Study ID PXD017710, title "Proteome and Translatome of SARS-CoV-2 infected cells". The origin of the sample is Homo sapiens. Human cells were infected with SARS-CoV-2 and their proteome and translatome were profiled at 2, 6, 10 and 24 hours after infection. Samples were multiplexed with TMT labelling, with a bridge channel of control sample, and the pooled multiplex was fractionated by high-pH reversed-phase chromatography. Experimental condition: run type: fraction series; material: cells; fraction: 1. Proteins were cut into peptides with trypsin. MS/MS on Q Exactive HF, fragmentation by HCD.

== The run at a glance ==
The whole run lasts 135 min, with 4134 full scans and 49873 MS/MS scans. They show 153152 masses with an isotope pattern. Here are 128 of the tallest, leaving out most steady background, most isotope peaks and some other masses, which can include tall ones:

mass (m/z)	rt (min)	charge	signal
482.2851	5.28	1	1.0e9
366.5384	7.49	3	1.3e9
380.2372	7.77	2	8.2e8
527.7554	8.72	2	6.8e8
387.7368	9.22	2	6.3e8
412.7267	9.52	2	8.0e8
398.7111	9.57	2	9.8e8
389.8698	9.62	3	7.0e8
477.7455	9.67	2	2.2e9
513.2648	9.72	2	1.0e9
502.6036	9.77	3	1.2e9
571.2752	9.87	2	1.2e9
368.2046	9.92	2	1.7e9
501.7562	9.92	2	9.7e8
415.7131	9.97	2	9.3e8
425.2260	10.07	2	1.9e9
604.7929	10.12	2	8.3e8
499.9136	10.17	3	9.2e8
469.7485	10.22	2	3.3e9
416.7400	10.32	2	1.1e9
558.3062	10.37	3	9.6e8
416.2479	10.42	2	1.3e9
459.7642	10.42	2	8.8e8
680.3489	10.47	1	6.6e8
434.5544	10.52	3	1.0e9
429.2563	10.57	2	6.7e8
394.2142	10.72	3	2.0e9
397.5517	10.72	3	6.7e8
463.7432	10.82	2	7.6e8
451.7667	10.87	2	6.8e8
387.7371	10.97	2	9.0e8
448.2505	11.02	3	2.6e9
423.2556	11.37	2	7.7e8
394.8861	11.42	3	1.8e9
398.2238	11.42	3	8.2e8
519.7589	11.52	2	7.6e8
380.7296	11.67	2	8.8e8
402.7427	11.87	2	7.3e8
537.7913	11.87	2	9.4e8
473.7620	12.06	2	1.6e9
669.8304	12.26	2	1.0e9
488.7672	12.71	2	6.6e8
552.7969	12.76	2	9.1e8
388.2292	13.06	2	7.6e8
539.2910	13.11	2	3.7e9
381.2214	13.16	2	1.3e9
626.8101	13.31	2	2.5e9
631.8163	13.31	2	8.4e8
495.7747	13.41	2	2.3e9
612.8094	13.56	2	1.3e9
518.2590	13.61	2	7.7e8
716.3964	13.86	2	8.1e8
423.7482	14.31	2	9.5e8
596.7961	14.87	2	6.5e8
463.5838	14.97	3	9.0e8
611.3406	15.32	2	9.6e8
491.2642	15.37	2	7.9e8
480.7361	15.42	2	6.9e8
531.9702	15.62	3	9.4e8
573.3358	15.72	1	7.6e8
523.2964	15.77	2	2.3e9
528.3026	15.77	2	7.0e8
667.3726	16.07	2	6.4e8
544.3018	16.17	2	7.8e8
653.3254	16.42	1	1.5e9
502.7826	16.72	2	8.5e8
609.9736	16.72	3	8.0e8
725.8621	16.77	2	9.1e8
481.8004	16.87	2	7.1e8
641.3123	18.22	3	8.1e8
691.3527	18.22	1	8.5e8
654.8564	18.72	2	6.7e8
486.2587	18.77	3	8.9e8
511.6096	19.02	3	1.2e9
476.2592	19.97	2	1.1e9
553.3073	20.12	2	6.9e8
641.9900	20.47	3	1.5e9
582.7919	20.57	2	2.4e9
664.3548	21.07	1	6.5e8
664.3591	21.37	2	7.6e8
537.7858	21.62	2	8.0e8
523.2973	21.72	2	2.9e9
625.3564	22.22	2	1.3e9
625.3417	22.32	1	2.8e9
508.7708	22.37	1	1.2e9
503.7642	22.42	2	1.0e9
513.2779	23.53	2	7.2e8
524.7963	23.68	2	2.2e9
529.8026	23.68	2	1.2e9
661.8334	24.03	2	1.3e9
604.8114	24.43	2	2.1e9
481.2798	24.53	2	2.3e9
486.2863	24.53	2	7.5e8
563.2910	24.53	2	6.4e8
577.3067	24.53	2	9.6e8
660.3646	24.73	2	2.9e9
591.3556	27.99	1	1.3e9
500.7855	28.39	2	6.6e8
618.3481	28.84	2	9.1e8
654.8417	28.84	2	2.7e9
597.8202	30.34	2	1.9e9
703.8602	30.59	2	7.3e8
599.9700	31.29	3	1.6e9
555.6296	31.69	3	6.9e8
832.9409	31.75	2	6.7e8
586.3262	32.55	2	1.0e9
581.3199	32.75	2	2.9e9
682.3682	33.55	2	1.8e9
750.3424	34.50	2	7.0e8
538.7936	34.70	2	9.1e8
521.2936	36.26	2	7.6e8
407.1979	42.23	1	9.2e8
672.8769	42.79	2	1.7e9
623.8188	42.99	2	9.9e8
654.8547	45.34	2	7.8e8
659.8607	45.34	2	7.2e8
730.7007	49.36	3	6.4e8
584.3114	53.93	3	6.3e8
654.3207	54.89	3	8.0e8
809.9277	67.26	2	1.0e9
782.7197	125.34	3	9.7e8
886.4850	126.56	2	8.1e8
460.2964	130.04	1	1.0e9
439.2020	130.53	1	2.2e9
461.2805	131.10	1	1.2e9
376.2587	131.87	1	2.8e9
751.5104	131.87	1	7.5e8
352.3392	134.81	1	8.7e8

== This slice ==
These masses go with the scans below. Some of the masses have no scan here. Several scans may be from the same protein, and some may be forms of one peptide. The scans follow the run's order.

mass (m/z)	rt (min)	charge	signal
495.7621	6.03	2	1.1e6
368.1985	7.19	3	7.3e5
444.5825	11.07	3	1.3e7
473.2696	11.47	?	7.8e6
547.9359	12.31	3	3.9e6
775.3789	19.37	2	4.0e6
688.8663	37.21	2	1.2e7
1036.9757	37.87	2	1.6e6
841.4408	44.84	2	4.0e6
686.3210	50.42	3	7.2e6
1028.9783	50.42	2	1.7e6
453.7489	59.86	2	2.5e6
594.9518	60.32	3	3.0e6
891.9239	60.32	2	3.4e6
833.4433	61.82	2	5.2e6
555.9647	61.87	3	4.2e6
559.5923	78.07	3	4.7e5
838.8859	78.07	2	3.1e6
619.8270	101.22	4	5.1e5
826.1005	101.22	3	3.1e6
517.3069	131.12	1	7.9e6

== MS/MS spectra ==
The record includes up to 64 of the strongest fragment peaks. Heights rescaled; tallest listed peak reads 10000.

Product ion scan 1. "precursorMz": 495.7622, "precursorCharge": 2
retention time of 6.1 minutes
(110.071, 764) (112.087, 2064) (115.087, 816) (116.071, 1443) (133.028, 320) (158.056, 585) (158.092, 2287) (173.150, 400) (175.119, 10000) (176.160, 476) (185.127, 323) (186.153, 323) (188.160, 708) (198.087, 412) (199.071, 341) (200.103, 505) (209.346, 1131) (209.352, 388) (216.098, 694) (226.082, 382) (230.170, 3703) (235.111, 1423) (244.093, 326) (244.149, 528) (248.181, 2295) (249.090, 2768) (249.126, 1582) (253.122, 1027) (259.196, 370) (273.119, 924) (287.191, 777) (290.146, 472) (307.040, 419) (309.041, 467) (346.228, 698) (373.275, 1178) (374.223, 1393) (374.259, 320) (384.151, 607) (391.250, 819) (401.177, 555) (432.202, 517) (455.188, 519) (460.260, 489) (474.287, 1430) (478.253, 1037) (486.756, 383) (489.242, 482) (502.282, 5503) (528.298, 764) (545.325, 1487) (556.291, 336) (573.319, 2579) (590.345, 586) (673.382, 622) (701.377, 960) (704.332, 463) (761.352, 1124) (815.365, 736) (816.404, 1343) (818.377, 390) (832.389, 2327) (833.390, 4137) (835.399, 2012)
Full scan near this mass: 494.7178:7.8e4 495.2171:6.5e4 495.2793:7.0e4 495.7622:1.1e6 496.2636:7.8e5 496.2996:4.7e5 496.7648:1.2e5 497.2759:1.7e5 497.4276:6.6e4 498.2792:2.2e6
Potential peptides:
* (tmt)-GSQAQDR (confidence 99%)
Protein: ATP-dependent translocase ABCB1 (ABCB1, P08183)
Assigned peaks:
(110.071, 764)(?) (112.087, 2064)(R-NH3 immonium) (115.087, 816)(?) (116.071, 1443)(?) (133.028, 320)(?) (158.056, 585)(?) (158.092, 2287)(y1-NH3) (173.150, 400)(?) (175.119, 10000)(y1) (176.160, 476)(?) (185.127, 323)(?) (186.153, 323)(?) (188.160, 708)(?) (198.087, 412)(SQ-H2O internal) (199.071, 341)(?) (200.103, 505)(QA internal) (209.346, 1131)(?) (209.352, 388)(?) (216.098, 694)(SQ internal) (226.082, 382)(?) (230.170, 3703)(whole tag) (235.111, 1423)(?) (244.093, 326)(QD internal) (244.149, 528)(?) (248.181, 2295)(?) (249.090, 2768)(?) (249.126, 1582)(?) (253.122, 1027)(?) (259.196, 370)(a1) (273.119, 924)(y2-NH3) (287.191, 777)(b1) (290.146, 472)(y2) (307.040, 419)(?) (309.041, 467)(?) (346.228, 698)(a2) (373.275, 1178)(?) (374.223, 1393)(b2) (374.259, 320)(?) (384.151, 607)(?) (391.250, 819)(?) (401.177, 555)(y3-NH3) (432.202, 517)(?) (455.188, 519)(?) (460.260, 489)(?) (474.287, 1430)(a3) (478.253, 1037)(?) (486.756, 383)(prec-H2O++) (489.242, 482)(y4) (502.282, 5503)(b3) (528.298, 764)(?) (545.325, 1487)(a4) (556.291, 336)(b4-NH3) (573.319, 2579)(b4) (590.345, 586)(?) (673.382, 622)(a5) (701.377, 960)(b5) (704.332, 463)(y6) (761.352, 1124)(?) (815.365, 736)(?) (816.404, 1343)(b6) (818.377, 390)(?) (832.389, 2327)(?) (833.390, 4137)(?) (835.399, 2012)(?)

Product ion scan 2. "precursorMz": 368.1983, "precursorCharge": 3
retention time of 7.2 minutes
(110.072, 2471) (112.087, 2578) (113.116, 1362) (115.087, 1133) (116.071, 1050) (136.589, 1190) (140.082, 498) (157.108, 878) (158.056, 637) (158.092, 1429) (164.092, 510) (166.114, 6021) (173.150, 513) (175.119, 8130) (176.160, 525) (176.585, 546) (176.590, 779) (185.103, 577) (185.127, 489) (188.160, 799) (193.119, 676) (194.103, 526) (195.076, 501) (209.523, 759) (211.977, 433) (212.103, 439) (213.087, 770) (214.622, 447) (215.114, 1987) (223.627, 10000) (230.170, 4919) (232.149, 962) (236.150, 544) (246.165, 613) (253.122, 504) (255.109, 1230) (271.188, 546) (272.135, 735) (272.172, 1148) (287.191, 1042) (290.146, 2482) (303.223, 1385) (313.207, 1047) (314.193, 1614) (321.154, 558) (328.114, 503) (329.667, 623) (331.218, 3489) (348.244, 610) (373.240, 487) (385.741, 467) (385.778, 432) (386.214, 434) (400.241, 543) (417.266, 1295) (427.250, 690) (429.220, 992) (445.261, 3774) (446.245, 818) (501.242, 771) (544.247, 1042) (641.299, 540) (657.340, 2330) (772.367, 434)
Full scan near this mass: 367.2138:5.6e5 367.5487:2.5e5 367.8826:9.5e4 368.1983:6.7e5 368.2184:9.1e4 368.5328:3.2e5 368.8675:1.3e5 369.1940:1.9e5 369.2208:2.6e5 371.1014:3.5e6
Potential peptides:
* (tmt)-TNPDDRR (confidence 99%)
Protein: Thymidylate synthase (TYMS, P04818)
Assigned peaks:
(110.072, 2471)(?) (112.087, 2578)(R-NH3 immonium) (113.116, 1362)(?) (115.087, 1133)(?) (116.071, 1050)(?) (136.589, 1190)(?) (140.082, 498)(?) (157.108, 878)(y1-H2O) (158.056, 637)(?) (158.092, 1429)(y1-NH3) (164.092, 510)(?) (166.114, 6021)(y2++) (173.150, 513)(?) (175.119, 8130)(y1) (176.160, 525)(?) (176.585, 546)(?) (176.590, 779)(?) (185.103, 577)(?) (185.127, 489)(?) (188.160, 799)(?) (193.119, 676)(?) (194.103, 526)(?) (195.076, 501)(?) (209.523, 759)(?) (211.977, 433)(?) (212.103, 439)(NP internal) (213.087, 770)(PD internal) (214.622, 447)(y3-H2O++) (215.114, 1987)(y3-NH3++) (223.627, 10000)(y3++) (230.170, 4919)(whole tag) (232.149, 962)(?) (236.150, 544)(?) (246.165, 613)(?) (253.122, 504)(?) (255.109, 1230)(?) (271.188, 546)(?) (272.135, 735)(y4-H2O++) (272.172, 1148)(?) (287.191, 1042)(?) (290.146, 2482)(?) (303.223, 1385)(a1) (313.207, 1047)(y2-H2O) (314.193, 1614)(y2-NH3) (321.154, 558)(y5-NH3++) (328.114, 503)(PDD internal) (329.667, 623)(y5++) (331.218, 3489)(b1) (348.244, 610)(?) (373.240, 487)(?) (385.741, 467)(?) (385.778, 432)(?) (386.214, 434)(?) (400.241, 543)(?) (417.266, 1295)(a2) (427.250, 690)(b2-H2O) (429.220, 992)(y3-NH3) (445.261, 3774)(b2) (446.245, 818)(y3) (501.242, 771)(?) (544.247, 1042)(y4-NH3) (641.299, 540)(y5-NH3) (657.340, 2330)(b4) (772.367, 434)(b5)

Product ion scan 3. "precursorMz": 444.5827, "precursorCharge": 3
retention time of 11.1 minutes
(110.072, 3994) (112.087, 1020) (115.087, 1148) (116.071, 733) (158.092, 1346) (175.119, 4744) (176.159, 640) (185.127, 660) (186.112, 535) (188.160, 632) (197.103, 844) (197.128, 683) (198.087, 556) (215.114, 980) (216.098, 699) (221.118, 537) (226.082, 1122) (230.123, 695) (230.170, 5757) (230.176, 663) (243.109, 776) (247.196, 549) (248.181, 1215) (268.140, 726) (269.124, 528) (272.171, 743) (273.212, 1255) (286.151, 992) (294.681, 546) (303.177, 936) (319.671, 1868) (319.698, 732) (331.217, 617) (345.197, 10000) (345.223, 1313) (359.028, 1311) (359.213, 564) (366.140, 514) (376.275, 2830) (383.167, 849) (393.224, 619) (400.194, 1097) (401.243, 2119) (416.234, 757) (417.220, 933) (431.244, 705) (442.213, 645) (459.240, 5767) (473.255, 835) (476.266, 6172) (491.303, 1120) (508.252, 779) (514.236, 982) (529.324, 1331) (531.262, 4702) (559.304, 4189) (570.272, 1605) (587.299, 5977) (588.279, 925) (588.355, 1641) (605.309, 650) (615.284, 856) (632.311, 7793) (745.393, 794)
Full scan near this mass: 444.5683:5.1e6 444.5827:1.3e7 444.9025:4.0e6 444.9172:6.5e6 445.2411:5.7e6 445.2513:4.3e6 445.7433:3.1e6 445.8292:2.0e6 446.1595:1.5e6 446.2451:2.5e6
Potential peptides:
* (tmt)-DADGRPDK(tmt) (confidence 99%)
Protein: Ubiquitin carboxyl-terminal hydrolase 15 (USP15, Q9Y4E8)
Assigned peaks:
(110.072, 3994)(?) (112.087, 1020)(R-NH3 immonium) (115.087, 1148)(?) (116.071, 733)(?) (158.092, 1346)(?) (175.119, 4744)(?) (176.159, 640)(?) (185.127, 660)(?) (186.112, 535)(?) (188.160, 632)(?) (197.103, 844)(?) (197.128, 683)(?) (198.087, 556)(?) (215.114, 980)(?) (216.098, 699)(?) (221.118, 537)(?) (226.082, 1122)(?) (230.123, 695)(?) (230.170, 5757)(whole tag) (230.176, 663)(?) (243.109, 776)(?) (247.196, 549)(?) (248.181, 1215)(?) (268.140, 726)(?) (269.124, 528)(?) (272.171, 743)(?) (273.212, 1255)(?) (286.151, 992)(?) (294.681, 546)(y3++) (303.177, 936)(?) (319.671, 1868)(?) (319.698, 732)(?) (331.217, 617)(?) (345.197, 10000)(b1) (345.223, 1313)(?) (359.028, 1311)(?) (359.213, 564)(?) (366.140, 514)(?) (376.275, 2830)(y1) (383.167, 849)(?) (393.224, 619)(?) (400.194, 1097)(ADGR internal) (401.243, 2119)(y5++) (416.234, 757)(b2) (417.220, 933)(?) (431.244, 705)(?) (442.213, 645)(?) (459.240, 5767)(?) (473.255, 835)(?) (476.266, 6172)(?) (491.303, 1120)(y2) (508.252, 779)(?) (514.236, 982)(?) (529.324, 1331)(?) (531.262, 4702)(b3) (559.304, 4189)(?) (570.272, 1605)(b4-H2O) (587.299, 5977)(?) (588.279, 925)(b4) (588.355, 1641)(y3) (605.309, 650)(?) (615.284, 856)(?) (632.311, 7793)(?) (745.393, 794)(?)

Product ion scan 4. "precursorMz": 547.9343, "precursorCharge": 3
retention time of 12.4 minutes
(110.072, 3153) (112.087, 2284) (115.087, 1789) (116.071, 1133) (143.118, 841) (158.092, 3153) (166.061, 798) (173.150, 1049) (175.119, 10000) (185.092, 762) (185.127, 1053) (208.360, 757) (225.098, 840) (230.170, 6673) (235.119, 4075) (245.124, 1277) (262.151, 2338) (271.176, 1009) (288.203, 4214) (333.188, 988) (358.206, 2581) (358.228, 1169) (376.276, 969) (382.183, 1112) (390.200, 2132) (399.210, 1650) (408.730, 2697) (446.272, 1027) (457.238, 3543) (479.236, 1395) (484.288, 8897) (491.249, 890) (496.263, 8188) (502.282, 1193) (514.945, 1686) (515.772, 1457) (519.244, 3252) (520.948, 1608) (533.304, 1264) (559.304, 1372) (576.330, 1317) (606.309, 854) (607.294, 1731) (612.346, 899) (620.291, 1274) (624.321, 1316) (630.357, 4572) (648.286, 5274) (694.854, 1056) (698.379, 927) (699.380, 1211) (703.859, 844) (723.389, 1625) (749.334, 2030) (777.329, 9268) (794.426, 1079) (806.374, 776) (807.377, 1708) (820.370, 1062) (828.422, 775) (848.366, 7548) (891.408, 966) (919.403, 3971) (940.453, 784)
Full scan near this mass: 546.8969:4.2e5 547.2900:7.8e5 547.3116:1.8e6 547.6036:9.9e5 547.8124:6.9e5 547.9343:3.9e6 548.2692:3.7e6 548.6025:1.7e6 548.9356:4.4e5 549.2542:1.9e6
Potential peptides:
* (tmt)-C(cam)EEEAAVQPHSR (confidence 99%)
Protein: LIM and calponin homology domains-containing protein 1 (LIMCH1, Q9UPQ0)
Assigned peaks:
(110.072, 3153)(H immonium) (112.087, 2284)(R-NH3 immonium) (115.087, 1789)(?) (116.071, 1133)(?) (143.118, 841)(?) (158.092, 3153)(y1-NH3) (166.061, 798)(?) (173.150, 1049)(?) (175.119, 10000)(y1) (185.092, 762)(?) (185.127, 1053)(?) (208.360, 757)(?) (225.098, 840)(HS internal) (230.170, 6673)(whole tag) (235.119, 4075)(PH internal) (245.124, 1277)(y2-NH3) (262.151, 2338)(y2) (271.176, 1009)(?) (288.203, 4214)(?) (333.188, 988)(?) (358.206, 2581)(?) (358.228, 1169)(?) (376.276, 969)(?) (382.183, 1112)(y3-NH3) (390.200, 2132)(b1) (399.210, 1650)(y3) (408.730, 2697)(?) (446.272, 1027)(?) (457.238, 3543)(?) (479.236, 1395)(y4-NH3) (484.288, 8897)(?) (491.249, 890)(a2) (496.263, 8188)(y4) (502.282, 1193)(?) (514.945, 1686)(?) (515.772, 1457)(?) (519.244, 3252)(b2) (520.948, 1608)(?) (533.304, 1264)(?) (559.304, 1372)(?) (576.330, 1317)(?) (606.309, 854)(y5-H2O) (607.294, 1731)(y5-NH3) (612.346, 899)(?) (620.291, 1274)(a3) (624.321, 1316)(y5) (630.357, 4572)(?) (648.286, 5274)(b3) (694.854, 1056)(?) (698.379, 927)(?) (699.380, 1211)(?) (703.859, 844)(?) (723.389, 1625)(y6) (749.334, 2030)(a4) (777.329, 9268)(b4) (794.426, 1079)(y7) (806.374, 776)(?) (807.377, 1708)(?) (820.370, 1062)(a5) (828.422, 775)(?) (848.366, 7548)(b5) (891.408, 966)(a6) (919.403, 3971)(b6) (940.453, 784)(?)

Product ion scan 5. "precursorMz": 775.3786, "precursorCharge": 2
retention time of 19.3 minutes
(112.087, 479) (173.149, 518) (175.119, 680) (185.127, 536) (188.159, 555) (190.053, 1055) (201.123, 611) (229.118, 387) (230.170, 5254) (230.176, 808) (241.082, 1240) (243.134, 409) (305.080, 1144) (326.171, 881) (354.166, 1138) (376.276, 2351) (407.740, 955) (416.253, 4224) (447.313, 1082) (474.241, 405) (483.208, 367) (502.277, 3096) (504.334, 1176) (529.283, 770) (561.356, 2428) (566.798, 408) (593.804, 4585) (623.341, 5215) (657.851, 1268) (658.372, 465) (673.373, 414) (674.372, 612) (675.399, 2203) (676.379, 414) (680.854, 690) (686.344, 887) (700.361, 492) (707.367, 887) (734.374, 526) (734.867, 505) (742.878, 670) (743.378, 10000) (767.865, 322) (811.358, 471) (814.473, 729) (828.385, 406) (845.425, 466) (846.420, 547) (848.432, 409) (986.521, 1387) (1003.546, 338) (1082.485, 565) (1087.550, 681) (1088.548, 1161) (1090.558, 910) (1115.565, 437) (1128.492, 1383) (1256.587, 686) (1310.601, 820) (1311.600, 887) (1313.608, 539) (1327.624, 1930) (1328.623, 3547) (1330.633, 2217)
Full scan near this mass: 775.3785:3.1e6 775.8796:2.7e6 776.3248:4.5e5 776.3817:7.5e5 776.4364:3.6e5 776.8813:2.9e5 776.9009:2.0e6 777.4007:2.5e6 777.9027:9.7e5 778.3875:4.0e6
Potential peptides:
* (ac)-M(ox)DLEGDRNGGAK(tmt) (confidence 99%)
Protein: ATP-dependent translocase ABCB1 (ABCB1, P08183)
Assigned peaks:
(112.087, 479)(R-NH3 immonium) (173.149, 518)(?) (175.119, 680)(?) (185.127, 536)(?) (188.159, 555)(?) (190.053, 1055)(b1) (201.123, 611)(?) (229.118, 387)(?) (230.170, 5254)(whole tag) (230.176, 808)(?) (241.082, 1240)(b2-CH4SO) (243.134, 409)(?) (305.080, 1144)(b2) (326.171, 881)(?) (354.166, 1138)(b3-CH4SO) (376.276, 2351)(y1) (407.740, 955)(y6-NH3++) (416.253, 4224)(y6++) (447.313, 1082)(y2) (474.241, 405)(?) (483.208, 367)(b4-CH4SO) (502.277, 3096)(y8++) (504.334, 1176)(y3) (529.283, 770)(?) (561.356, 2428)(y4) (566.798, 408)(y9++) (593.804, 4585)(?) (623.341, 5215)(y10++) (657.851, 1268)(?) (658.372, 465)(y5-NH3) (673.373, 414)(?) (674.372, 612)(?) (675.399, 2203)(y5) (676.379, 414)(?) (680.854, 690)(y11++) (686.344, 887)(?) (700.361, 492)(?) (707.367, 887)(?) (734.374, 526)(?) (734.867, 505)(?) (742.878, 670)(?) (743.378, 10000)(prec-CH4SO++) (767.865, 322)(?) (811.358, 471)(b7-CH4SO) (814.473, 729)(y6-NH3) (828.385, 406)(?) (845.425, 466)(?) (846.420, 547)(?) (848.432, 409)(?) (986.521, 1387)(y8-NH3) (1003.546, 338)(y8) (1082.485, 565)(?) (1087.550, 681)(?) (1088.548, 1161)(?) (1090.558, 910)(?) (1115.565, 437)(y9-NH3) (1128.492, 1383)(?) (1256.587, 686)(?) (1310.601, 820)(?) (1311.600, 887)(?) (1313.608, 539)(?) (1327.624, 1930)(?) (1328.623, 3547)(?) (1330.633, 2217)(?)

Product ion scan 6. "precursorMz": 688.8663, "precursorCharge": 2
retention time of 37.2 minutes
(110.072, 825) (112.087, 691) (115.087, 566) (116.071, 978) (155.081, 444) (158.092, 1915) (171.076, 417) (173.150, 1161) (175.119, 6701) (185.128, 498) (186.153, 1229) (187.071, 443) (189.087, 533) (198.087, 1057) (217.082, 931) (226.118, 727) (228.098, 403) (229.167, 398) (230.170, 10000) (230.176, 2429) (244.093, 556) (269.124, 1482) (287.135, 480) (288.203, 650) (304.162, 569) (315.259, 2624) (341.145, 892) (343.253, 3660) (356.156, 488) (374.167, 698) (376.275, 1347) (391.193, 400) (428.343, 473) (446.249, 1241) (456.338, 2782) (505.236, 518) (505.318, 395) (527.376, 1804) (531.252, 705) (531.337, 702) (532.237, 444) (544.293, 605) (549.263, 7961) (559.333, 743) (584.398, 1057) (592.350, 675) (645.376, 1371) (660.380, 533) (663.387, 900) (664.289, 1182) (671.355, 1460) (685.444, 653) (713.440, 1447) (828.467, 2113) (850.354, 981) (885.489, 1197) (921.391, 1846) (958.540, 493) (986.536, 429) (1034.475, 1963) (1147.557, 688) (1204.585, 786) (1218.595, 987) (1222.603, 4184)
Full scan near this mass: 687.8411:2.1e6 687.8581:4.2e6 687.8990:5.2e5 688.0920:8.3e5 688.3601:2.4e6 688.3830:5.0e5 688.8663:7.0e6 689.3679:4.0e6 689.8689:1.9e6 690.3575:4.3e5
Potential peptides:
* (tmt)-LLAGEDGTSER (confidence 99%)
Protein: LIM and calponin homology domains-containing protein 1 (LIMCH1, Q9UPQ0)
Assigned peaks:
(110.072, 825)(?) (112.087, 691)(R-NH3 immonium) (115.087, 566)(?) (116.071, 978)(?) (155.081, 444)(?) (158.092, 1915)(y1-NH3) (171.076, 417)(TS-H2O internal) (173.150, 1161)(?) (175.119, 6701)(y1) (185.128, 498)(LA internal) (186.153, 1229)(?) (187.071, 443)(GE internal) (189.087, 533)(TS internal) (198.087, 1057)(?) (217.082, 931)(SE internal) (226.118, 727)(?) (228.098, 403)(?) (229.167, 398)(?) (230.170, 10000)(whole tag) (230.176, 2429)(?) (244.093, 556)(?) (269.124, 1482)(?) (287.135, 480)(y2-NH3) (288.203, 650)(?) (304.162, 569)(y2) (315.259, 2624)(a1) (341.145, 892)(?) (343.253, 3660)(b1) (356.156, 488)(?) (374.167, 698)(y3-NH3) (376.275, 1347)(?) (391.193, 400)(y3) (428.343, 473)(a2) (446.249, 1241)(?) (456.338, 2782)(b2) (505.236, 518)(?) (505.318, 395)(?) (527.376, 1804)(b3) (531.252, 705)(y5-H2O) (531.337, 702)(?) (532.237, 444)(y5-NH3) (544.293, 605)(?) (549.263, 7961)(y5) (559.333, 743)(?) (584.398, 1057)(b4) (592.350, 675)(?) (645.376, 1371)(?) (660.380, 533)(?) (663.387, 900)(?) (664.289, 1182)(y6) (671.355, 1460)(?) (685.444, 653)(a5) (713.440, 1447)(b5) (828.467, 2113)(b6) (850.354, 981)(y8) (885.489, 1197)(b7) (921.391, 1846)(y9) (958.540, 493)(a8) (986.536, 429)(b8) (1034.475, 1963)(y10) (1147.557, 688)(?) (1204.585, 786)(?) (1218.595, 987)(?) (1222.603, 4184)(?)

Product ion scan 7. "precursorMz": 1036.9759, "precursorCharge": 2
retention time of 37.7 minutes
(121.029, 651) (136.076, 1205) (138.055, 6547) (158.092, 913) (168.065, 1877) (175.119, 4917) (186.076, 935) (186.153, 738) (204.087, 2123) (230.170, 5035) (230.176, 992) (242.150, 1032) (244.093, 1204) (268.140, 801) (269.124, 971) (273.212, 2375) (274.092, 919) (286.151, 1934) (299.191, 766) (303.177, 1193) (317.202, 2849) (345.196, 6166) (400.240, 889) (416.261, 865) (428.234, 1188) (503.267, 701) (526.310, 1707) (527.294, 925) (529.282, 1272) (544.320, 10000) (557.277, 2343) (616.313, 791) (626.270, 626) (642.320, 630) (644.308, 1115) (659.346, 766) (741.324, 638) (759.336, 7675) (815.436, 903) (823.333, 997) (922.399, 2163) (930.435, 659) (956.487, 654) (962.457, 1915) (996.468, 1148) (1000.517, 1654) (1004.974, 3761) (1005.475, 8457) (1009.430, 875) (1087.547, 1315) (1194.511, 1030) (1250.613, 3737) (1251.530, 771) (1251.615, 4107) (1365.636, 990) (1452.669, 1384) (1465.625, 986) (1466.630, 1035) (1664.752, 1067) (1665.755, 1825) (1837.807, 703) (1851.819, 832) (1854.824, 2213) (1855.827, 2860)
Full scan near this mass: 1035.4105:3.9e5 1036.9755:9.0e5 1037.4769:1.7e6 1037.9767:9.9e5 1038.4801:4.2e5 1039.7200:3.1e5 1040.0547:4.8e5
Potential peptides:
* (tmt)-DM(ox)ESDYSGQGVDQLQR (confidence 99%)
Protein: Thymidylate synthase (TYMS, P04818)
Assigned peaks:
(121.029, 651)(?) (136.076, 1205)(Y immonium) (138.055, 6547)(?) (158.092, 913)(y1-NH3) (168.065, 1877)(?) (175.119, 4917)(y1) (186.076, 935)(?) (186.153, 738)(?) (204.087, 2123)(?) (230.170, 5035)(whole tag) (230.176, 992)(?) (242.150, 1032)(?) (244.093, 1204)(?) (268.140, 801)(?) (269.124, 971)(?) (273.212, 2375)(?) (274.092, 919)(?) (286.151, 1934)(y2-NH3) (299.191, 766)(?) (303.177, 1193)(y2) (317.202, 2849)(a1) (345.196, 6166)(b1) (400.240, 889)(?) (416.261, 865)(y3) (428.234, 1188)(b2-CH4SO) (503.267, 701)(?) (526.310, 1707)(y4-H2O) (527.294, 925)(y4-NH3) (529.282, 1272)(?) (544.320, 10000)(y4) (557.277, 2343)(b3-CH4SO) (616.313, 791)(?) (626.270, 626)(?) (642.320, 630)(y5-NH3) (644.308, 1115)(b4-CH4SO) (659.346, 766)(y5) (741.324, 638)(?) (759.336, 7675)(b5-CH4SO) (815.436, 903)(y7) (823.333, 997)(b5) (922.399, 2163)(b6-CH4SO) (930.435, 659)(?) (956.487, 654)(?) (962.457, 1915)(?) (996.468, 1148)(?) (1000.517, 1654)(y9) (1004.974, 3761)(prec-CH4SO++) (1005.475, 8457)(prec-CH4SO++ isotope) (1009.430, 875)(b7-CH4SO) (1087.547, 1315)(y10) (1194.511, 1030)(b9-CH4SO) (1250.613, 3737)(y11) (1251.530, 771)(b10-CH4SO) (1251.615, 4107)(y11 isotope) (1365.636, 990)(y12) (1452.669, 1384)(y13) (1465.625, 986)(b12-CH4SO) (1466.630, 1035)(b12-CH4SO isotope) (1664.752, 1067)(y15-CH4SO) (1665.755, 1825)(y15-CH4SO isotope) (1837.807, 703)(?) (1851.819, 832)(?) (1854.824, 2213)(?) (1855.827, 2860)(?)

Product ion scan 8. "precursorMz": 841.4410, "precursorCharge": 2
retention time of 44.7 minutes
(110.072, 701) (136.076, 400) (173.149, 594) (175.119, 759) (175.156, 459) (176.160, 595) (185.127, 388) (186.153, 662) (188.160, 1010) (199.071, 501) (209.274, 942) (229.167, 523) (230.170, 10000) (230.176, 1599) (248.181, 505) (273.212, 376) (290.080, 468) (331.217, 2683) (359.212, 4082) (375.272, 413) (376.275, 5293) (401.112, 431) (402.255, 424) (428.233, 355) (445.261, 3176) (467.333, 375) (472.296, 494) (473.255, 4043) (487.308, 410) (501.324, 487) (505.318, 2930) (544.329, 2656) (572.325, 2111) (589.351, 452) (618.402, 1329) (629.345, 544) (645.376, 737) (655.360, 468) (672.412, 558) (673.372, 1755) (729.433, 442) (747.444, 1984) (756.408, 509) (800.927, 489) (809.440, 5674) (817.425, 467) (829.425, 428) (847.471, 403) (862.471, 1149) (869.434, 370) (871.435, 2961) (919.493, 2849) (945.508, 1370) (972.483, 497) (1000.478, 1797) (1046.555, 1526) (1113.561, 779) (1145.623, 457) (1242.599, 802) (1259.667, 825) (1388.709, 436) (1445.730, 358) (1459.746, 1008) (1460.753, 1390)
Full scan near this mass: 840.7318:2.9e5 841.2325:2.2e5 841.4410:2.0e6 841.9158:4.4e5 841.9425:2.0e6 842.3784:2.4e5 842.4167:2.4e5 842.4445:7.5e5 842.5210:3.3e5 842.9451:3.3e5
Potential peptides:
* (tmt)-ENVTM(ox)DEIEK(tmt) (confidence 99%)
Protein: ATP-dependent translocase ABCB1 (ABCB1, P08183)
Assigned peaks:
(110.072, 701)(?) (136.076, 400)(?) (173.149, 594)(?) (175.119, 759)(?) (175.156, 459)(?) (176.160, 595)(?) (185.127, 388)(?) (186.153, 662)(?) (188.160, 1010)(?) (199.071, 501)(?) (209.274, 942)(?) (229.167, 523)(?) (230.170, 10000)(whole tag) (230.176, 1599)(?) (248.181, 505)(?) (273.212, 376)(?) (290.080, 468)(?) (331.217, 2683)(a1) (359.212, 4082)(b1) (375.272, 413)(?) (376.275, 5293)(y1) (401.112, 431)(?) (402.255, 424)(?) (428.233, 355)(?) (445.261, 3176)(a2) (467.333, 375)(?) (472.296, 494)(?) (473.255, 4043)(b2) (487.308, 410)(y2-H2O) (501.324, 487)(?) (505.318, 2930)(y2) (544.329, 2656)(a3) (572.325, 2111)(b3) (589.351, 452)(?) (618.402, 1329)(y3) (629.345, 544)(?) (645.376, 737)(a4) (655.360, 468)(b4-H2O) (672.412, 558)(?) (673.372, 1755)(b4) (729.433, 442)(y4-H2O) (747.444, 1984)(y4) (756.408, 509)(b5-CH4SO) (800.927, 489)(?) (809.440, 5674)(prec-CH4SO++) (817.425, 467)(?) (829.425, 428)(?) (847.471, 403)(?) (862.471, 1149)(y5) (869.434, 370)(?) (871.435, 2961)(b6-CH4SO) (919.493, 2849)(?) (945.508, 1370)(y6-CH4SO) (972.483, 497)(?) (1000.478, 1797)(b7-CH4SO) (1046.555, 1526)(y7-CH4SO) (1113.561, 779)(b8-CH4SO) (1145.623, 457)(y8-CH4SO) (1242.599, 802)(b9-CH4SO) (1259.667, 825)(y9-CH4SO) (1388.709, 436)(?) (1445.730, 358)(?) (1459.746, 1008)(?) (1460.753, 1390)(?)

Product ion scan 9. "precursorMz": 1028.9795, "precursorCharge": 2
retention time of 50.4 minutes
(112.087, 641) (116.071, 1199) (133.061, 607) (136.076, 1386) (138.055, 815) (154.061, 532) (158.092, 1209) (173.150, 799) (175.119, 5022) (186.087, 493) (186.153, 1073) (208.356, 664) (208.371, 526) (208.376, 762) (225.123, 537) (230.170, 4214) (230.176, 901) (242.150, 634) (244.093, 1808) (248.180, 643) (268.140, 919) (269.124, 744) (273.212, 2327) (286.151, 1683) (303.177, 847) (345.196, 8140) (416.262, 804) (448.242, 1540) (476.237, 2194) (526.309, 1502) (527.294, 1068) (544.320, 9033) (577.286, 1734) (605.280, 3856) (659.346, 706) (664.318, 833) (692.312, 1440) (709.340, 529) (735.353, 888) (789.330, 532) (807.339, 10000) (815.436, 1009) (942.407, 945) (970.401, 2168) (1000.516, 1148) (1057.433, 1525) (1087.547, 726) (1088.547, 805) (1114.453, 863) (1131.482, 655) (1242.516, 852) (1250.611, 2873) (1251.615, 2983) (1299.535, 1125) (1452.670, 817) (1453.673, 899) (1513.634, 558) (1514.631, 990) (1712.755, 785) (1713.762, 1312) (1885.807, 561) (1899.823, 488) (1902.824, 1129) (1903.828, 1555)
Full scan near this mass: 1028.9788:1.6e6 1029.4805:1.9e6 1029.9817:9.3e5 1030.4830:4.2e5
Against scan 7, this peptide measures about 15.99 Da lighter. Recurring here: that scan's y3, y4, y5, y7, y9, y10, y11 and y13. Shifted by that mass: scan 7's b5 to 807.339.
Potential peptides:
* (tmt)-DMESDYSGQGVDQLQR (confidence 99%)
Protein: Thymidylate synthase (TYMS, P04818)
Assigned peaks:
(112.087, 641)(R-NH3 immonium) (116.071, 1199)(?) (133.061, 607)(?) (136.076, 1386)(Y immonium) (138.055, 815)(?) (154.061, 532)(?) (158.092, 1209)(y1-NH3) (173.150, 799)(?) (175.119, 5022)(y1) (186.087, 493)(GQ internal) (186.153, 1073)(?) (208.356, 664)(?) (208.371, 526)(?) (208.376, 762)(?) (225.123, 537)(?) (230.170, 4214)(whole tag) (230.176, 901)(?) (242.150, 634)(QL internal) (244.093, 1808)(DQ internal) (248.180, 643)(?) (268.140, 919)(?) (269.124, 744)(?) (273.212, 2327)(?) (286.151, 1683)(y2-NH3) (303.177, 847)(y2) (345.196, 8140)(b1) (416.262, 804)(y3) (448.242, 1540)(a2) (476.237, 2194)(b2) (526.309, 1502)(y4-H2O) (527.294, 1068)(y4-NH3) (544.320, 9033)(y4) (577.286, 1734)(a3) (605.280, 3856)(b3) (659.346, 706)(y5) (664.318, 833)(a4) (692.312, 1440)(b4) (709.340, 529)(?) (735.353, 888)(?) (789.330, 532)(b5-H2O) (807.339, 10000)(b5) (815.436, 1009)(y7) (942.407, 945)(a6) (970.401, 2168)(b6) (1000.516, 1148)(y9) (1057.433, 1525)(b7) (1087.547, 726)(y10) (1088.547, 805)(y10 isotope) (1114.453, 863)(b8) (1131.482, 655)(?) (1242.516, 852)(b9) (1250.611, 2873)(y11) (1251.615, 2983)(y11 isotope) (1299.535, 1125)(b10) (1452.670, 817)(y13) (1453.673, 899)(y13 isotope) (1513.634, 558)(b12) (1514.631, 990)(b12 isotope) (1712.755, 785)(y15) (1713.762, 1312)(y15 isotope) (1885.807, 561)(?) (1899.823, 488)(?) (1902.824, 1129)(?) (1903.828, 1555)(?)

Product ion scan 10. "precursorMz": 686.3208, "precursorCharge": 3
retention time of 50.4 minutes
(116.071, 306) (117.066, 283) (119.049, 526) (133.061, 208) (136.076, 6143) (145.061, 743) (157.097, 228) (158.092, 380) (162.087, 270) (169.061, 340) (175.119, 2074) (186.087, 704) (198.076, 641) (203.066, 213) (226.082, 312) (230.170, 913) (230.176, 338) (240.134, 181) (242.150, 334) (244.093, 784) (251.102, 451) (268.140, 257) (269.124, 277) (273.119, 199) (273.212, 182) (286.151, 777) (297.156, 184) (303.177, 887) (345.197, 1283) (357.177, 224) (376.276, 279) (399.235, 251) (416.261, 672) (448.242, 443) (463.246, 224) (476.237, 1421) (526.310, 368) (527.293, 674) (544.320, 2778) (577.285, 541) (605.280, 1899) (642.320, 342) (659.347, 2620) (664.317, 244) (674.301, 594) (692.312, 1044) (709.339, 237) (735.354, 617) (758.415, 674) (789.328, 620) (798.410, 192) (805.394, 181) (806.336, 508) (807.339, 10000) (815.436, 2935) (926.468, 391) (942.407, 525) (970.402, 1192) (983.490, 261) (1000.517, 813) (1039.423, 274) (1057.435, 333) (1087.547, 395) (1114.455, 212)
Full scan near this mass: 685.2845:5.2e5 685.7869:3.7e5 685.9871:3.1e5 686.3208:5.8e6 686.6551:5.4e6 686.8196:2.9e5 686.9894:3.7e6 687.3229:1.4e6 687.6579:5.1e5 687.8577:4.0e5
Same neutral mass as scan 9, in a different charge state and at about the same time. Shared peaks include scan 9's y1, y2, y3, y4, y5, y7, y9 and y10.
Potential peptides:
* (tmt)-DMESDYSGQGVDQLQR (confidence 99%)
Protein: Thymidylate synthase (TYMS, P04818)
Assigned peaks:
(116.071, 306)(?) (117.066, 283)(SG-CO internal) (119.049, 526)(?) (133.061, 208)(?) (136.076, 6143)(Y immonium) (145.061, 743)(SG internal) (157.097, 228)(GV internal) (158.092, 380)(y1-NH3) (162.087, 270)(?) (169.061, 340)(?) (175.119, 2074)(y1) (186.087, 704)(GQ internal) (198.076, 641)(?) (203.066, 213)(SD internal) (226.082, 312)(?) (230.170, 913)(whole tag) (230.176, 338)(?) (240.134, 181)(?) (242.150, 334)(QL internal) (244.093, 784)(DQ internal) (251.102, 451)(YS internal) (268.140, 257)(?) (269.124, 277)(?) (273.119, 199)(SGQ internal) (273.212, 182)(?) (286.151, 777)(y2-NH3) (297.156, 184)(?) (303.177, 887)(y2) (345.197, 1283)(b1) (357.177, 224)(DQL internal) (376.276, 279)(?) (399.235, 251)(y3-NH3) (416.261, 672)(y3) (448.242, 443)(a2) (463.246, 224)(y8-H2O++) (476.237, 1421)(b2) (526.310, 368)(y4-H2O) (527.293, 674)(y4-NH3) (544.320, 2778)(y4) (577.285, 541)(a3) (605.280, 1899)(b3) (642.320, 342)(y5-NH3) (659.347, 2620)(y5) (664.317, 244)(a4) (674.301, 594)(b4-H2O) (692.312, 1044)(b4) (709.339, 237)(?) (735.354, 617)(?) (758.415, 674)(y6) (789.328, 620)(b5-H2O) (798.410, 192)(y7-NH3) (805.394, 181)(?) (806.336, 508)(?) (807.339, 10000)(b5) (815.436, 2935)(y7) (926.468, 391)(y8-NH3) (942.407, 525)(a6) (970.402, 1192)(b6) (983.490, 261)(y9-NH3) (1000.517, 813)(y9) (1039.423, 274)(b7-H2O) (1057.435, 333)(b7) (1087.547, 395)(y10) (1114.455, 212)(b8)

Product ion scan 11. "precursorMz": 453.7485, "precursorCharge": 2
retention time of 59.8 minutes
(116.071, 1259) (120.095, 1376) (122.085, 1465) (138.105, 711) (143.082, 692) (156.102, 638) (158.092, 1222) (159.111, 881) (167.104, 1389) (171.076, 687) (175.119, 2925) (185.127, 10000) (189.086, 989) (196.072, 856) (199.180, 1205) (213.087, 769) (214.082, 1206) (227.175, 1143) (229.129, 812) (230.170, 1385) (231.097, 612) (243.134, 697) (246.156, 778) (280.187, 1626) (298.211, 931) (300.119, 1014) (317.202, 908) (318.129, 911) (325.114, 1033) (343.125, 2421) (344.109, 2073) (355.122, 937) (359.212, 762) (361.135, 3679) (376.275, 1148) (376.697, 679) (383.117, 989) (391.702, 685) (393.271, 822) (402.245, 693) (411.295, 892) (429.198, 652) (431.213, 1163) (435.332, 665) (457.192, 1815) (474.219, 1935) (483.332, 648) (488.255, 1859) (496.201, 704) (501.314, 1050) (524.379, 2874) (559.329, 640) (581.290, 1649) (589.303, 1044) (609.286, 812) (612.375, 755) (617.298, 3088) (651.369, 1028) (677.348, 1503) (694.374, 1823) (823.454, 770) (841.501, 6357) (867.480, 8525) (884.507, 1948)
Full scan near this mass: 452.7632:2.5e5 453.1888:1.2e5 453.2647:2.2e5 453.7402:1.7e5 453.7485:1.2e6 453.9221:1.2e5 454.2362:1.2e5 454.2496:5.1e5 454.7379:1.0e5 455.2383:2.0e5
Potential peptides: unidentified

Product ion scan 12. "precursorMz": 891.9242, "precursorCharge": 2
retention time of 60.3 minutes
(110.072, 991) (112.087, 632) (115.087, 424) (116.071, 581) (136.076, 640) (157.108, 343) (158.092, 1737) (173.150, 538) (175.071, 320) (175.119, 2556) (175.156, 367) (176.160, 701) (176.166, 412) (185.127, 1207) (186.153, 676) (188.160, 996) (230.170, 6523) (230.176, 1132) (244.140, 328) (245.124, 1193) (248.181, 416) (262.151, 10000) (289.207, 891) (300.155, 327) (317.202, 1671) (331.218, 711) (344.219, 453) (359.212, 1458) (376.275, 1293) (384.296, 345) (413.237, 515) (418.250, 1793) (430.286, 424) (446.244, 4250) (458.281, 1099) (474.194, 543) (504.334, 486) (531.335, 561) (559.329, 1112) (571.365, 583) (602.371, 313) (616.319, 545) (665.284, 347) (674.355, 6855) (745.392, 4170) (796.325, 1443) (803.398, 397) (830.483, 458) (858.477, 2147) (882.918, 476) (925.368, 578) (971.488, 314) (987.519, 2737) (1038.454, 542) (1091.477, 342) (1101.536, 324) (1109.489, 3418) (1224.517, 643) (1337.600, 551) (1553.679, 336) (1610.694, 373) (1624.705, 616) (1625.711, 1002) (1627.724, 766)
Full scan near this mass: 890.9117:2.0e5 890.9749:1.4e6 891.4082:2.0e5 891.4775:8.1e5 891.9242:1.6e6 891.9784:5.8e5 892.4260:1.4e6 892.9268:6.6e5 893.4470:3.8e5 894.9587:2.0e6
Potential peptides:
* (tmt)-SEIDALEMSSNDSR (confidence 99%)
Protein: ATP-dependent translocase ABCB1 (ABCB1, P08183)
Assigned peaks:
(110.072, 991)(?) (112.087, 632)(R-NH3 immonium) (115.087, 424)(?) (116.071, 581)(?) (136.076, 640)(?) (157.108, 343)(y1-H2O) (158.092, 1737)(y1-NH3) (173.150, 538)(?) (175.071, 320)(SS internal) (175.119, 2556)(y1) (175.156, 367)(?) (176.160, 701)(?) (176.166, 412)(?) (185.127, 1207)(AL internal) (186.153, 676)(?) (188.160, 996)(?) (230.170, 6523)(whole tag) (230.176, 1132)(?) (244.140, 328)(y2-H2O) (245.124, 1193)(y2-NH3) (248.181, 416)(?) (262.151, 10000)(y2) (289.207, 891)(a1) (300.155, 327)(IDA internal) (317.202, 1671)(b1) (331.218, 711)(?) (344.219, 453)(?) (359.212, 1458)(?) (376.275, 1293)(?) (384.296, 345)(?) (413.237, 515)(IDAL internal) (418.250, 1793)(a2) (430.286, 424)(?) (446.244, 4250)(b2) (458.281, 1099)(?) (474.194, 543)(y4-NH3) (504.334, 486)(?) (531.335, 561)(a3) (559.329, 1112)(b3) (571.365, 583)(?) (602.371, 313)(?) (616.319, 545)(?) (665.284, 347)(y6) (674.355, 6855)(b4) (745.392, 4170)(b5) (796.325, 1443)(y7) (803.398, 397)(?) (830.483, 458)(a6) (858.477, 2147)(b6) (882.918, 476)(prec-H2O++) (925.368, 578)(y8) (971.488, 314)(?) (987.519, 2737)(b7) (1038.454, 542)(y9) (1091.477, 342)(y10-H2O) (1101.536, 324)(?) (1109.489, 3418)(y10) (1224.517, 643)(y11) (1337.600, 551)(y12) (1553.679, 336)(?) (1610.694, 373)(?) (1624.705, 616)(?) (1625.711, 1002)(?) (1627.724, 766)(?)

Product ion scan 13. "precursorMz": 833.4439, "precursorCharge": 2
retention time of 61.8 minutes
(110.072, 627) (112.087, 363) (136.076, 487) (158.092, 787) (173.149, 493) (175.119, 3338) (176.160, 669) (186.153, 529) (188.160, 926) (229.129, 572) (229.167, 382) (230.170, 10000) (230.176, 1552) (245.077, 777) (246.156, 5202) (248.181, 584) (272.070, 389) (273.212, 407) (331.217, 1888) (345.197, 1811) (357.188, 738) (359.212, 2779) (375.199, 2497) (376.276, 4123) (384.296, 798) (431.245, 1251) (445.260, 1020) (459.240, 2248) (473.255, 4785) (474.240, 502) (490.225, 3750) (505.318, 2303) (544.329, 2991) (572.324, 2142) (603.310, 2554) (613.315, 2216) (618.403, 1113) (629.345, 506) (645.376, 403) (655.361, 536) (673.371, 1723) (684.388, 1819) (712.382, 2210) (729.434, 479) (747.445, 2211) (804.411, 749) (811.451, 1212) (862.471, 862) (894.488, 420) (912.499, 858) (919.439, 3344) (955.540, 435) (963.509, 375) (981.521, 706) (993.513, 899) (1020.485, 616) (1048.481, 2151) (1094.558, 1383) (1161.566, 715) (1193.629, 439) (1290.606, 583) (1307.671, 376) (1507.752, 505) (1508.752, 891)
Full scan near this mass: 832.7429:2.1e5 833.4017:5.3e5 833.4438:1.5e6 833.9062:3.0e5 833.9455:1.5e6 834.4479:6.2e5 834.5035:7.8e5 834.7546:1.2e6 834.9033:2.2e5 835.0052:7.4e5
Relative to scan 8, the neutral mass is about 15.99 Da lighter. The peaks in common include scan 8's b2, b3, b4, y1, y2, y3, y4 and y5.
Potential peptides:
* (tmt)-ENVTMDEIEK(tmt) (confidence 99%)
Protein: ATP-dependent translocase ABCB1 (ABCB1, P08183)
Assigned peaks:
(110.072, 627)(?) (112.087, 363)(?) (136.076, 487)(?) (158.092, 787)(?) (173.149, 493)(?) (175.119, 3338)(?) (176.160, 669)(?) (186.153, 529)(?) (188.160, 926)(?) (229.129, 572)(?) (229.167, 382)(?) (230.170, 10000)(whole tag) (230.176, 1552)(?) (245.077, 777)(DE internal) (246.156, 5202)(?) (248.181, 584)(?) (272.070, 389)(?) (273.212, 407)(?) (331.217, 1888)(a1) (345.197, 1811)(?) (357.188, 738)(?) (359.212, 2779)(b1) (375.199, 2497)(?) (376.276, 4123)(y1) (384.296, 798)(?) (431.245, 1251)(?) (445.260, 1020)(a2) (459.240, 2248)(?) (473.255, 4785)(b2) (474.240, 502)(?) (490.225, 3750)(?) (505.318, 2303)(y2) (544.329, 2991)(a3) (572.324, 2142)(b3) (603.310, 2554)(?) (613.315, 2216)(?) (618.403, 1113)(y3) (629.345, 506)(?) (645.376, 403)(a4) (655.361, 536)(b4-H2O) (673.371, 1723)(b4) (684.388, 1819)(?) (712.382, 2210)(?) (729.434, 479)(y4-H2O) (747.445, 2211)(y4) (804.411, 749)(b5) (811.451, 1212)(?) (862.471, 862)(y5) (894.488, 420)(?) (912.499, 858)(?) (919.439, 3344)(b6) (955.540, 435)(?) (963.509, 375)(?) (981.521, 706)(?) (993.513, 899)(y6) (1020.485, 616)(a7) (1048.481, 2151)(b7) (1094.558, 1383)(y7) (1161.566, 715)(b8) (1193.629, 439)(y8) (1290.606, 583)(b9) (1307.671, 376)(y9) (1507.752, 505)(?) (1508.752, 891)(?)

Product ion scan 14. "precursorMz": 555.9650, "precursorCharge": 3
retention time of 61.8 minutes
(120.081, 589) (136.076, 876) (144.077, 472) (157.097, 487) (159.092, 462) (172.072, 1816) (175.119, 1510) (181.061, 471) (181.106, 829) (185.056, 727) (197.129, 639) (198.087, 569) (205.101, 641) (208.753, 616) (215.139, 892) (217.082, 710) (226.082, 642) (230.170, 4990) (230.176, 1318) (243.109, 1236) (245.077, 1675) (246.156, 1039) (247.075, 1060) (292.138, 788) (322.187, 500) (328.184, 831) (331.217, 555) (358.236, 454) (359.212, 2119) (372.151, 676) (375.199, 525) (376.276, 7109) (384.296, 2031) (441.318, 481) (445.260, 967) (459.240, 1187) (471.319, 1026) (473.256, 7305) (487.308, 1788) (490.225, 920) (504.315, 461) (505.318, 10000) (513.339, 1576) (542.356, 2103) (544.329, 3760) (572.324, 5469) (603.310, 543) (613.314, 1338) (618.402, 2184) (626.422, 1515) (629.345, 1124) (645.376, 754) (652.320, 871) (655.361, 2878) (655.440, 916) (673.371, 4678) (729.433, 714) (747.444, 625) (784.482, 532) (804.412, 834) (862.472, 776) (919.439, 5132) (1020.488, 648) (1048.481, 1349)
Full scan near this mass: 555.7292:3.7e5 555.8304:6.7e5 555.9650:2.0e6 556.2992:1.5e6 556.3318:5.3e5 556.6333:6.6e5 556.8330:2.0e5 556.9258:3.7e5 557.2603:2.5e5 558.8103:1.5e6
The same neutral mass as scan 13, at another charge and at about the same time. The peaks in common include scan 13's b5, b6, b7, y1, y2, y3, y4 and y5.
Potential peptides:
* (tmt)-ENVTMDEIEK(tmt) (confidence 99%)
Protein: ATP-dependent translocase ABCB1 (ABCB1, P08183)
Assigned peaks:
(120.081, 589)(?) (136.076, 876)(?) (144.077, 472)(?) (157.097, 487)(?) (159.092, 462)(?) (172.072, 1816)(?) (175.119, 1510)(?) (181.061, 471)(?) (181.106, 829)(?) (185.056, 727)(?) (197.129, 639)(?) (198.087, 569)(?) (205.101, 641)(?) (208.753, 616)(?) (215.139, 892)(?) (217.082, 710)(DE-CO internal) (226.082, 642)(?) (230.170, 4990)(whole tag) (230.176, 1318)(?) (243.109, 1236)(?) (245.077, 1675)(DE internal) (246.156, 1039)(?) (247.075, 1060)(MD internal) (292.138, 788)(?) (322.187, 500)(?) (328.184, 831)(?) (331.217, 555)(a1) (358.236, 454)(?) (359.212, 2119)(b1) (372.151, 676)(?) (375.199, 525)(?) (376.276, 7109)(y1) (384.296, 2031)(?) (441.318, 481)(?) (445.260, 967)(a2) (459.240, 1187)(?) (471.319, 1026)(?) (473.256, 7305)(b2) (487.308, 1788)(y2-H2O) (490.225, 920)(?) (504.315, 461)(?) (505.318, 10000)(y2) (513.339, 1576)(?) (542.356, 2103)(?) (544.329, 3760)(a3) (572.324, 5469)(b3) (603.310, 543)(?) (613.314, 1338)(?) (618.402, 2184)(y3) (626.422, 1515)(?) (629.345, 1124)(?) (645.376, 754)(a4) (652.320, 871)(?) (655.361, 2878)(b4-H2O) (655.440, 916)(?) (673.371, 4678)(b4) (729.433, 714)(y4-H2O) (747.444, 625)(y4) (784.482, 532)(?) (804.412, 834)(b5) (862.472, 776)(y5) (919.439, 5132)(b6) (1020.488, 648)(a7) (1048.481, 1349)(b7)

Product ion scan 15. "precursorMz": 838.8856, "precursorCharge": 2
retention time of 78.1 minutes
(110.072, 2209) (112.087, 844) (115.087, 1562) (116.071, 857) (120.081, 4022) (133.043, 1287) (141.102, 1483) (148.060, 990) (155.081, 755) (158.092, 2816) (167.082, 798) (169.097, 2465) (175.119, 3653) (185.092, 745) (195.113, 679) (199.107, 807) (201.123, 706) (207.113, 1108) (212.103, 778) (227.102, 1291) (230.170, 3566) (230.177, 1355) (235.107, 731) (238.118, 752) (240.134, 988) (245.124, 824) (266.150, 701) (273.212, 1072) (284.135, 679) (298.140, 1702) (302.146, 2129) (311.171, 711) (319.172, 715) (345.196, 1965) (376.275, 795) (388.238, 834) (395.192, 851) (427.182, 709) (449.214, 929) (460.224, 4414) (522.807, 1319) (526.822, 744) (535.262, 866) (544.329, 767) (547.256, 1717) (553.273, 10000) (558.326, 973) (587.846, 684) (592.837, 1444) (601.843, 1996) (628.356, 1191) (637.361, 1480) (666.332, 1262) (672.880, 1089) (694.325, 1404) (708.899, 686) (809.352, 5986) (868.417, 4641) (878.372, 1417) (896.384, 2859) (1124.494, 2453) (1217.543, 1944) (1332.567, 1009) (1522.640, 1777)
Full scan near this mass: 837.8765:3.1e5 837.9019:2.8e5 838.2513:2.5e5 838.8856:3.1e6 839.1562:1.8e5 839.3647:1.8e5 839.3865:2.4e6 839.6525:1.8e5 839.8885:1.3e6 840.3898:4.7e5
Potential peptides:
* (tmt)-DDSFDSLDSFGSR (confidence 99%)
Protein: LIM and calponin homology domains-containing protein 1 (LIMCH1, Q9UPQ0)
Assigned peaks:
(110.072, 2209)(?) (112.087, 844)(R-NH3 immonium) (115.087, 1562)(?) (116.071, 857)(?) (120.081, 4022)(F immonium) (133.043, 1287)(?) (141.102, 1483)(?) (148.060, 990)(?) (155.081, 755)(?) (158.092, 2816)(y1-NH3) (167.082, 798)(?) (169.097, 2465)(?) (175.119, 3653)(y1) (185.092, 745)(?) (195.113, 679)(?) (199.107, 807)(?) (201.123, 706)(SL internal) (207.113, 1108)(SF-CO internal) (212.103, 778)(?) (227.102, 1291)(?) (230.170, 3566)(whole tag) (230.177, 1355)(?) (235.107, 731)(SF internal) (238.118, 752)(?) (240.134, 988)(?) (245.124, 824)(y2-NH3) (266.150, 701)(?) (273.212, 1072)(?) (284.135, 679)(?) (298.140, 1702)(?) (302.146, 2129)(y3-NH3) (311.171, 711)(?) (319.172, 715)(y3) (345.196, 1965)(b1) (376.275, 795)(?) (388.238, 834)(?) (395.192, 851)(?) (427.182, 709)(?) (449.214, 929)(y4-NH3) (460.224, 4414)(b2) (522.807, 1319)(?) (526.822, 744)(?) (535.262, 866)(y5-H2O) (544.329, 767)(?) (547.256, 1717)(b3) (553.273, 10000)(y5) (558.326, 973)(?) (587.846, 684)(?) (592.837, 1444)(?) (601.843, 1996)(?) (628.356, 1191)(?) (637.361, 1480)(?) (666.332, 1262)(a4) (672.880, 1089)(?) (694.325, 1404)(b4) (708.899, 686)(?) (809.352, 5986)(b5) (868.417, 4641)(y8) (878.372, 1417)(b6-H2O) (896.384, 2859)(b6) (1124.494, 2453)(b8) (1217.543, 1944)(y11) (1332.567, 1009)(y12) (1522.640, 1777)(?)

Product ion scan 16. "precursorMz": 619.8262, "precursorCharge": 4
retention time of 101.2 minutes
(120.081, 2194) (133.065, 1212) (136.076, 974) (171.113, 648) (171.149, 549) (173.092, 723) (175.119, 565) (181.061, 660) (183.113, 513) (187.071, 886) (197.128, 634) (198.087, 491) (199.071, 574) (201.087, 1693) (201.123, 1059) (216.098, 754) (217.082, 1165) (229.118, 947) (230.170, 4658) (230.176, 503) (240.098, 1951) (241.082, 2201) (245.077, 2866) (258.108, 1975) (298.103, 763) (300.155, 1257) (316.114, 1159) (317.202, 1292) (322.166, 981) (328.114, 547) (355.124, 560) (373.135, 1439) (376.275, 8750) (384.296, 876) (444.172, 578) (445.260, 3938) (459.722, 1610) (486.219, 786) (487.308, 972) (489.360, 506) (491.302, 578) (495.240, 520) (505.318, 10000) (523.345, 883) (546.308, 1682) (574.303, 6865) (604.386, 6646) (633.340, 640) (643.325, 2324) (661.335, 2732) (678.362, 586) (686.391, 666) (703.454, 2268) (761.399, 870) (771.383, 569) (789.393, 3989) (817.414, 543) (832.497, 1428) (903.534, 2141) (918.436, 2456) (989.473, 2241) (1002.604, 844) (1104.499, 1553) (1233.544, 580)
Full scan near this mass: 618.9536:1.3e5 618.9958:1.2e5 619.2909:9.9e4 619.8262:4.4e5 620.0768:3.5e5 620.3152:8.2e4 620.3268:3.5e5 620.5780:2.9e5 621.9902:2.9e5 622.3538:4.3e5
Potential peptides:
* (tmt)-SQESQEADEQLVAEVVEK(tmt) (confidence 99%)
Protein: Transforming acidic coiled-coil-containing protein 1 (TACC1, O75410)
Assigned peaks:
(120.081, 2194)(?) (133.065, 1212)(?) (136.076, 974)(?) (171.113, 648)(VA internal) (171.149, 549)(?) (173.092, 723)(EA-CO internal) (175.119, 565)(?) (181.061, 660)(?) (183.113, 513)(?) (187.071, 886)(AD internal) (197.128, 634)(?) (198.087, 491)(SQ-H2O internal) (199.071, 574)(ES-H2O internal) (201.087, 1693)(EA internal) (201.123, 1059)(EV-CO internal) (216.098, 754)(SQ internal) (217.082, 1165)(ES internal) (229.118, 947)(EV internal) (230.170, 4658)(whole tag) (230.176, 503)(?) (240.098, 1951)(QE-H2O internal) (241.082, 2201)(?) (245.077, 2866)(DE internal) (258.108, 1975)(QE internal) (298.103, 763)(EAD-H2O internal) (300.155, 1257)(VAE internal) (316.114, 1159)(EAD internal) (317.202, 1292)(b1) (322.166, 981)(?) (328.114, 547)(?) (355.124, 560)(DEQ-H2O internal) (373.135, 1439)(DEQ internal) (376.275, 8750)(y1) (384.296, 876)(?) (444.172, 578)(QEAD internal) (445.260, 3938)(b2) (459.722, 1610)(?) (486.219, 786)(DEQL internal) (487.308, 972)(y2-H2O) (489.360, 506)(?) (491.302, 578)(?) (495.240, 520)(?) (505.318, 10000)(y2) (523.345, 883)(?) (546.308, 1682)(a3) (574.303, 6865)(b3) (604.386, 6646)(y3) (633.340, 640)(a4) (643.325, 2324)(b4-H2O) (661.335, 2732)(b4) (678.362, 586)(?) (686.391, 666)(?) (703.454, 2268)(y4) (761.399, 870)(a5) (771.383, 569)(b5-H2O) (789.393, 3989)(b5) (817.414, 543)(?) (832.497, 1428)(y5) (903.534, 2141)(y6) (918.436, 2456)(b6) (989.473, 2241)(b7) (1002.604, 844)(y7) (1104.499, 1553)(b8) (1233.544, 580)(b9)

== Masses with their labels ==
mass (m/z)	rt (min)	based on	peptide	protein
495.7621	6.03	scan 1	(tmt)-GSQAQDR	ABCB1
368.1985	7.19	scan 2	(tmt)-TNPDDRR	TYMS
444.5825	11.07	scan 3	(tmt)-DADGRPDK(tmt)	USP15
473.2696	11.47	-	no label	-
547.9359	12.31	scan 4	(tmt)-C(cam)EEEAAVQPHSR	LIMCH1
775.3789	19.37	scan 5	(ac)-M(ox)DLEGDRNGGAK(tmt)	ABCB1
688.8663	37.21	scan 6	(tmt)-LLAGEDGTSER	LIMCH1
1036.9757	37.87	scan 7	(tmt)-DM(ox)ESDYSGQGVDQLQR	TYMS
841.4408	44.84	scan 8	(tmt)-ENVTM(ox)DEIEK(tmt)	ABCB1
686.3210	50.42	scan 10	(tmt)-DMESDYSGQGVDQLQR	TYMS
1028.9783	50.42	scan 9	(tmt)-DMESDYSGQGVDQLQR	TYMS
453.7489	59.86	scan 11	no label	-
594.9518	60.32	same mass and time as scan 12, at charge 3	(tmt)-SEIDALEMSSNDSR	ABCB1
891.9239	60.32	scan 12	(tmt)-SEIDALEMSSNDSR	ABCB1
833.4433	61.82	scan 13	(tmt)-ENVTMDEIEK(tmt)	ABCB1
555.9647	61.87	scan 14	(tmt)-ENVTMDEIEK(tmt)	ABCB1
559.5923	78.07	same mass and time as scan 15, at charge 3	(tmt)-DDSFDSLDSFGSR	LIMCH1
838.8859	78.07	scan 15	(tmt)-DDSFDSLDSFGSR	LIMCH1
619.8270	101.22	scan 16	(tmt)-SQESQEADEQLVAEVVEK(tmt)	TACC1
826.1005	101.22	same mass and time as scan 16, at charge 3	(tmt)-SQESQEADEQLVAEVVEK(tmt)	TACC1
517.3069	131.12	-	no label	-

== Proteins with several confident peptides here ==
- Scans 1, 5, 8, 12, 13 and 14: 4 peptides of ATP-dependent translocase ABCB1 (ABCB1, P08183). These scans cover residues 1-12, 493-502, 646-659 and 674-680 of its 1280 residues.
- Scans 2, 7, 9 and 10: 2 peptides of Thymidylate synthase (TYMS, P04818). These scans cover residues 148-163 and 170-176 of its 313 residues.
- Scans 4, 6 and 15: 3 peptides of LIM and calponin homology domains-containing protein 1 (LIMCH1, Q9UPQ0). These scans cover residues 199-211, 333-344 and 395-405 of its 1083 residues.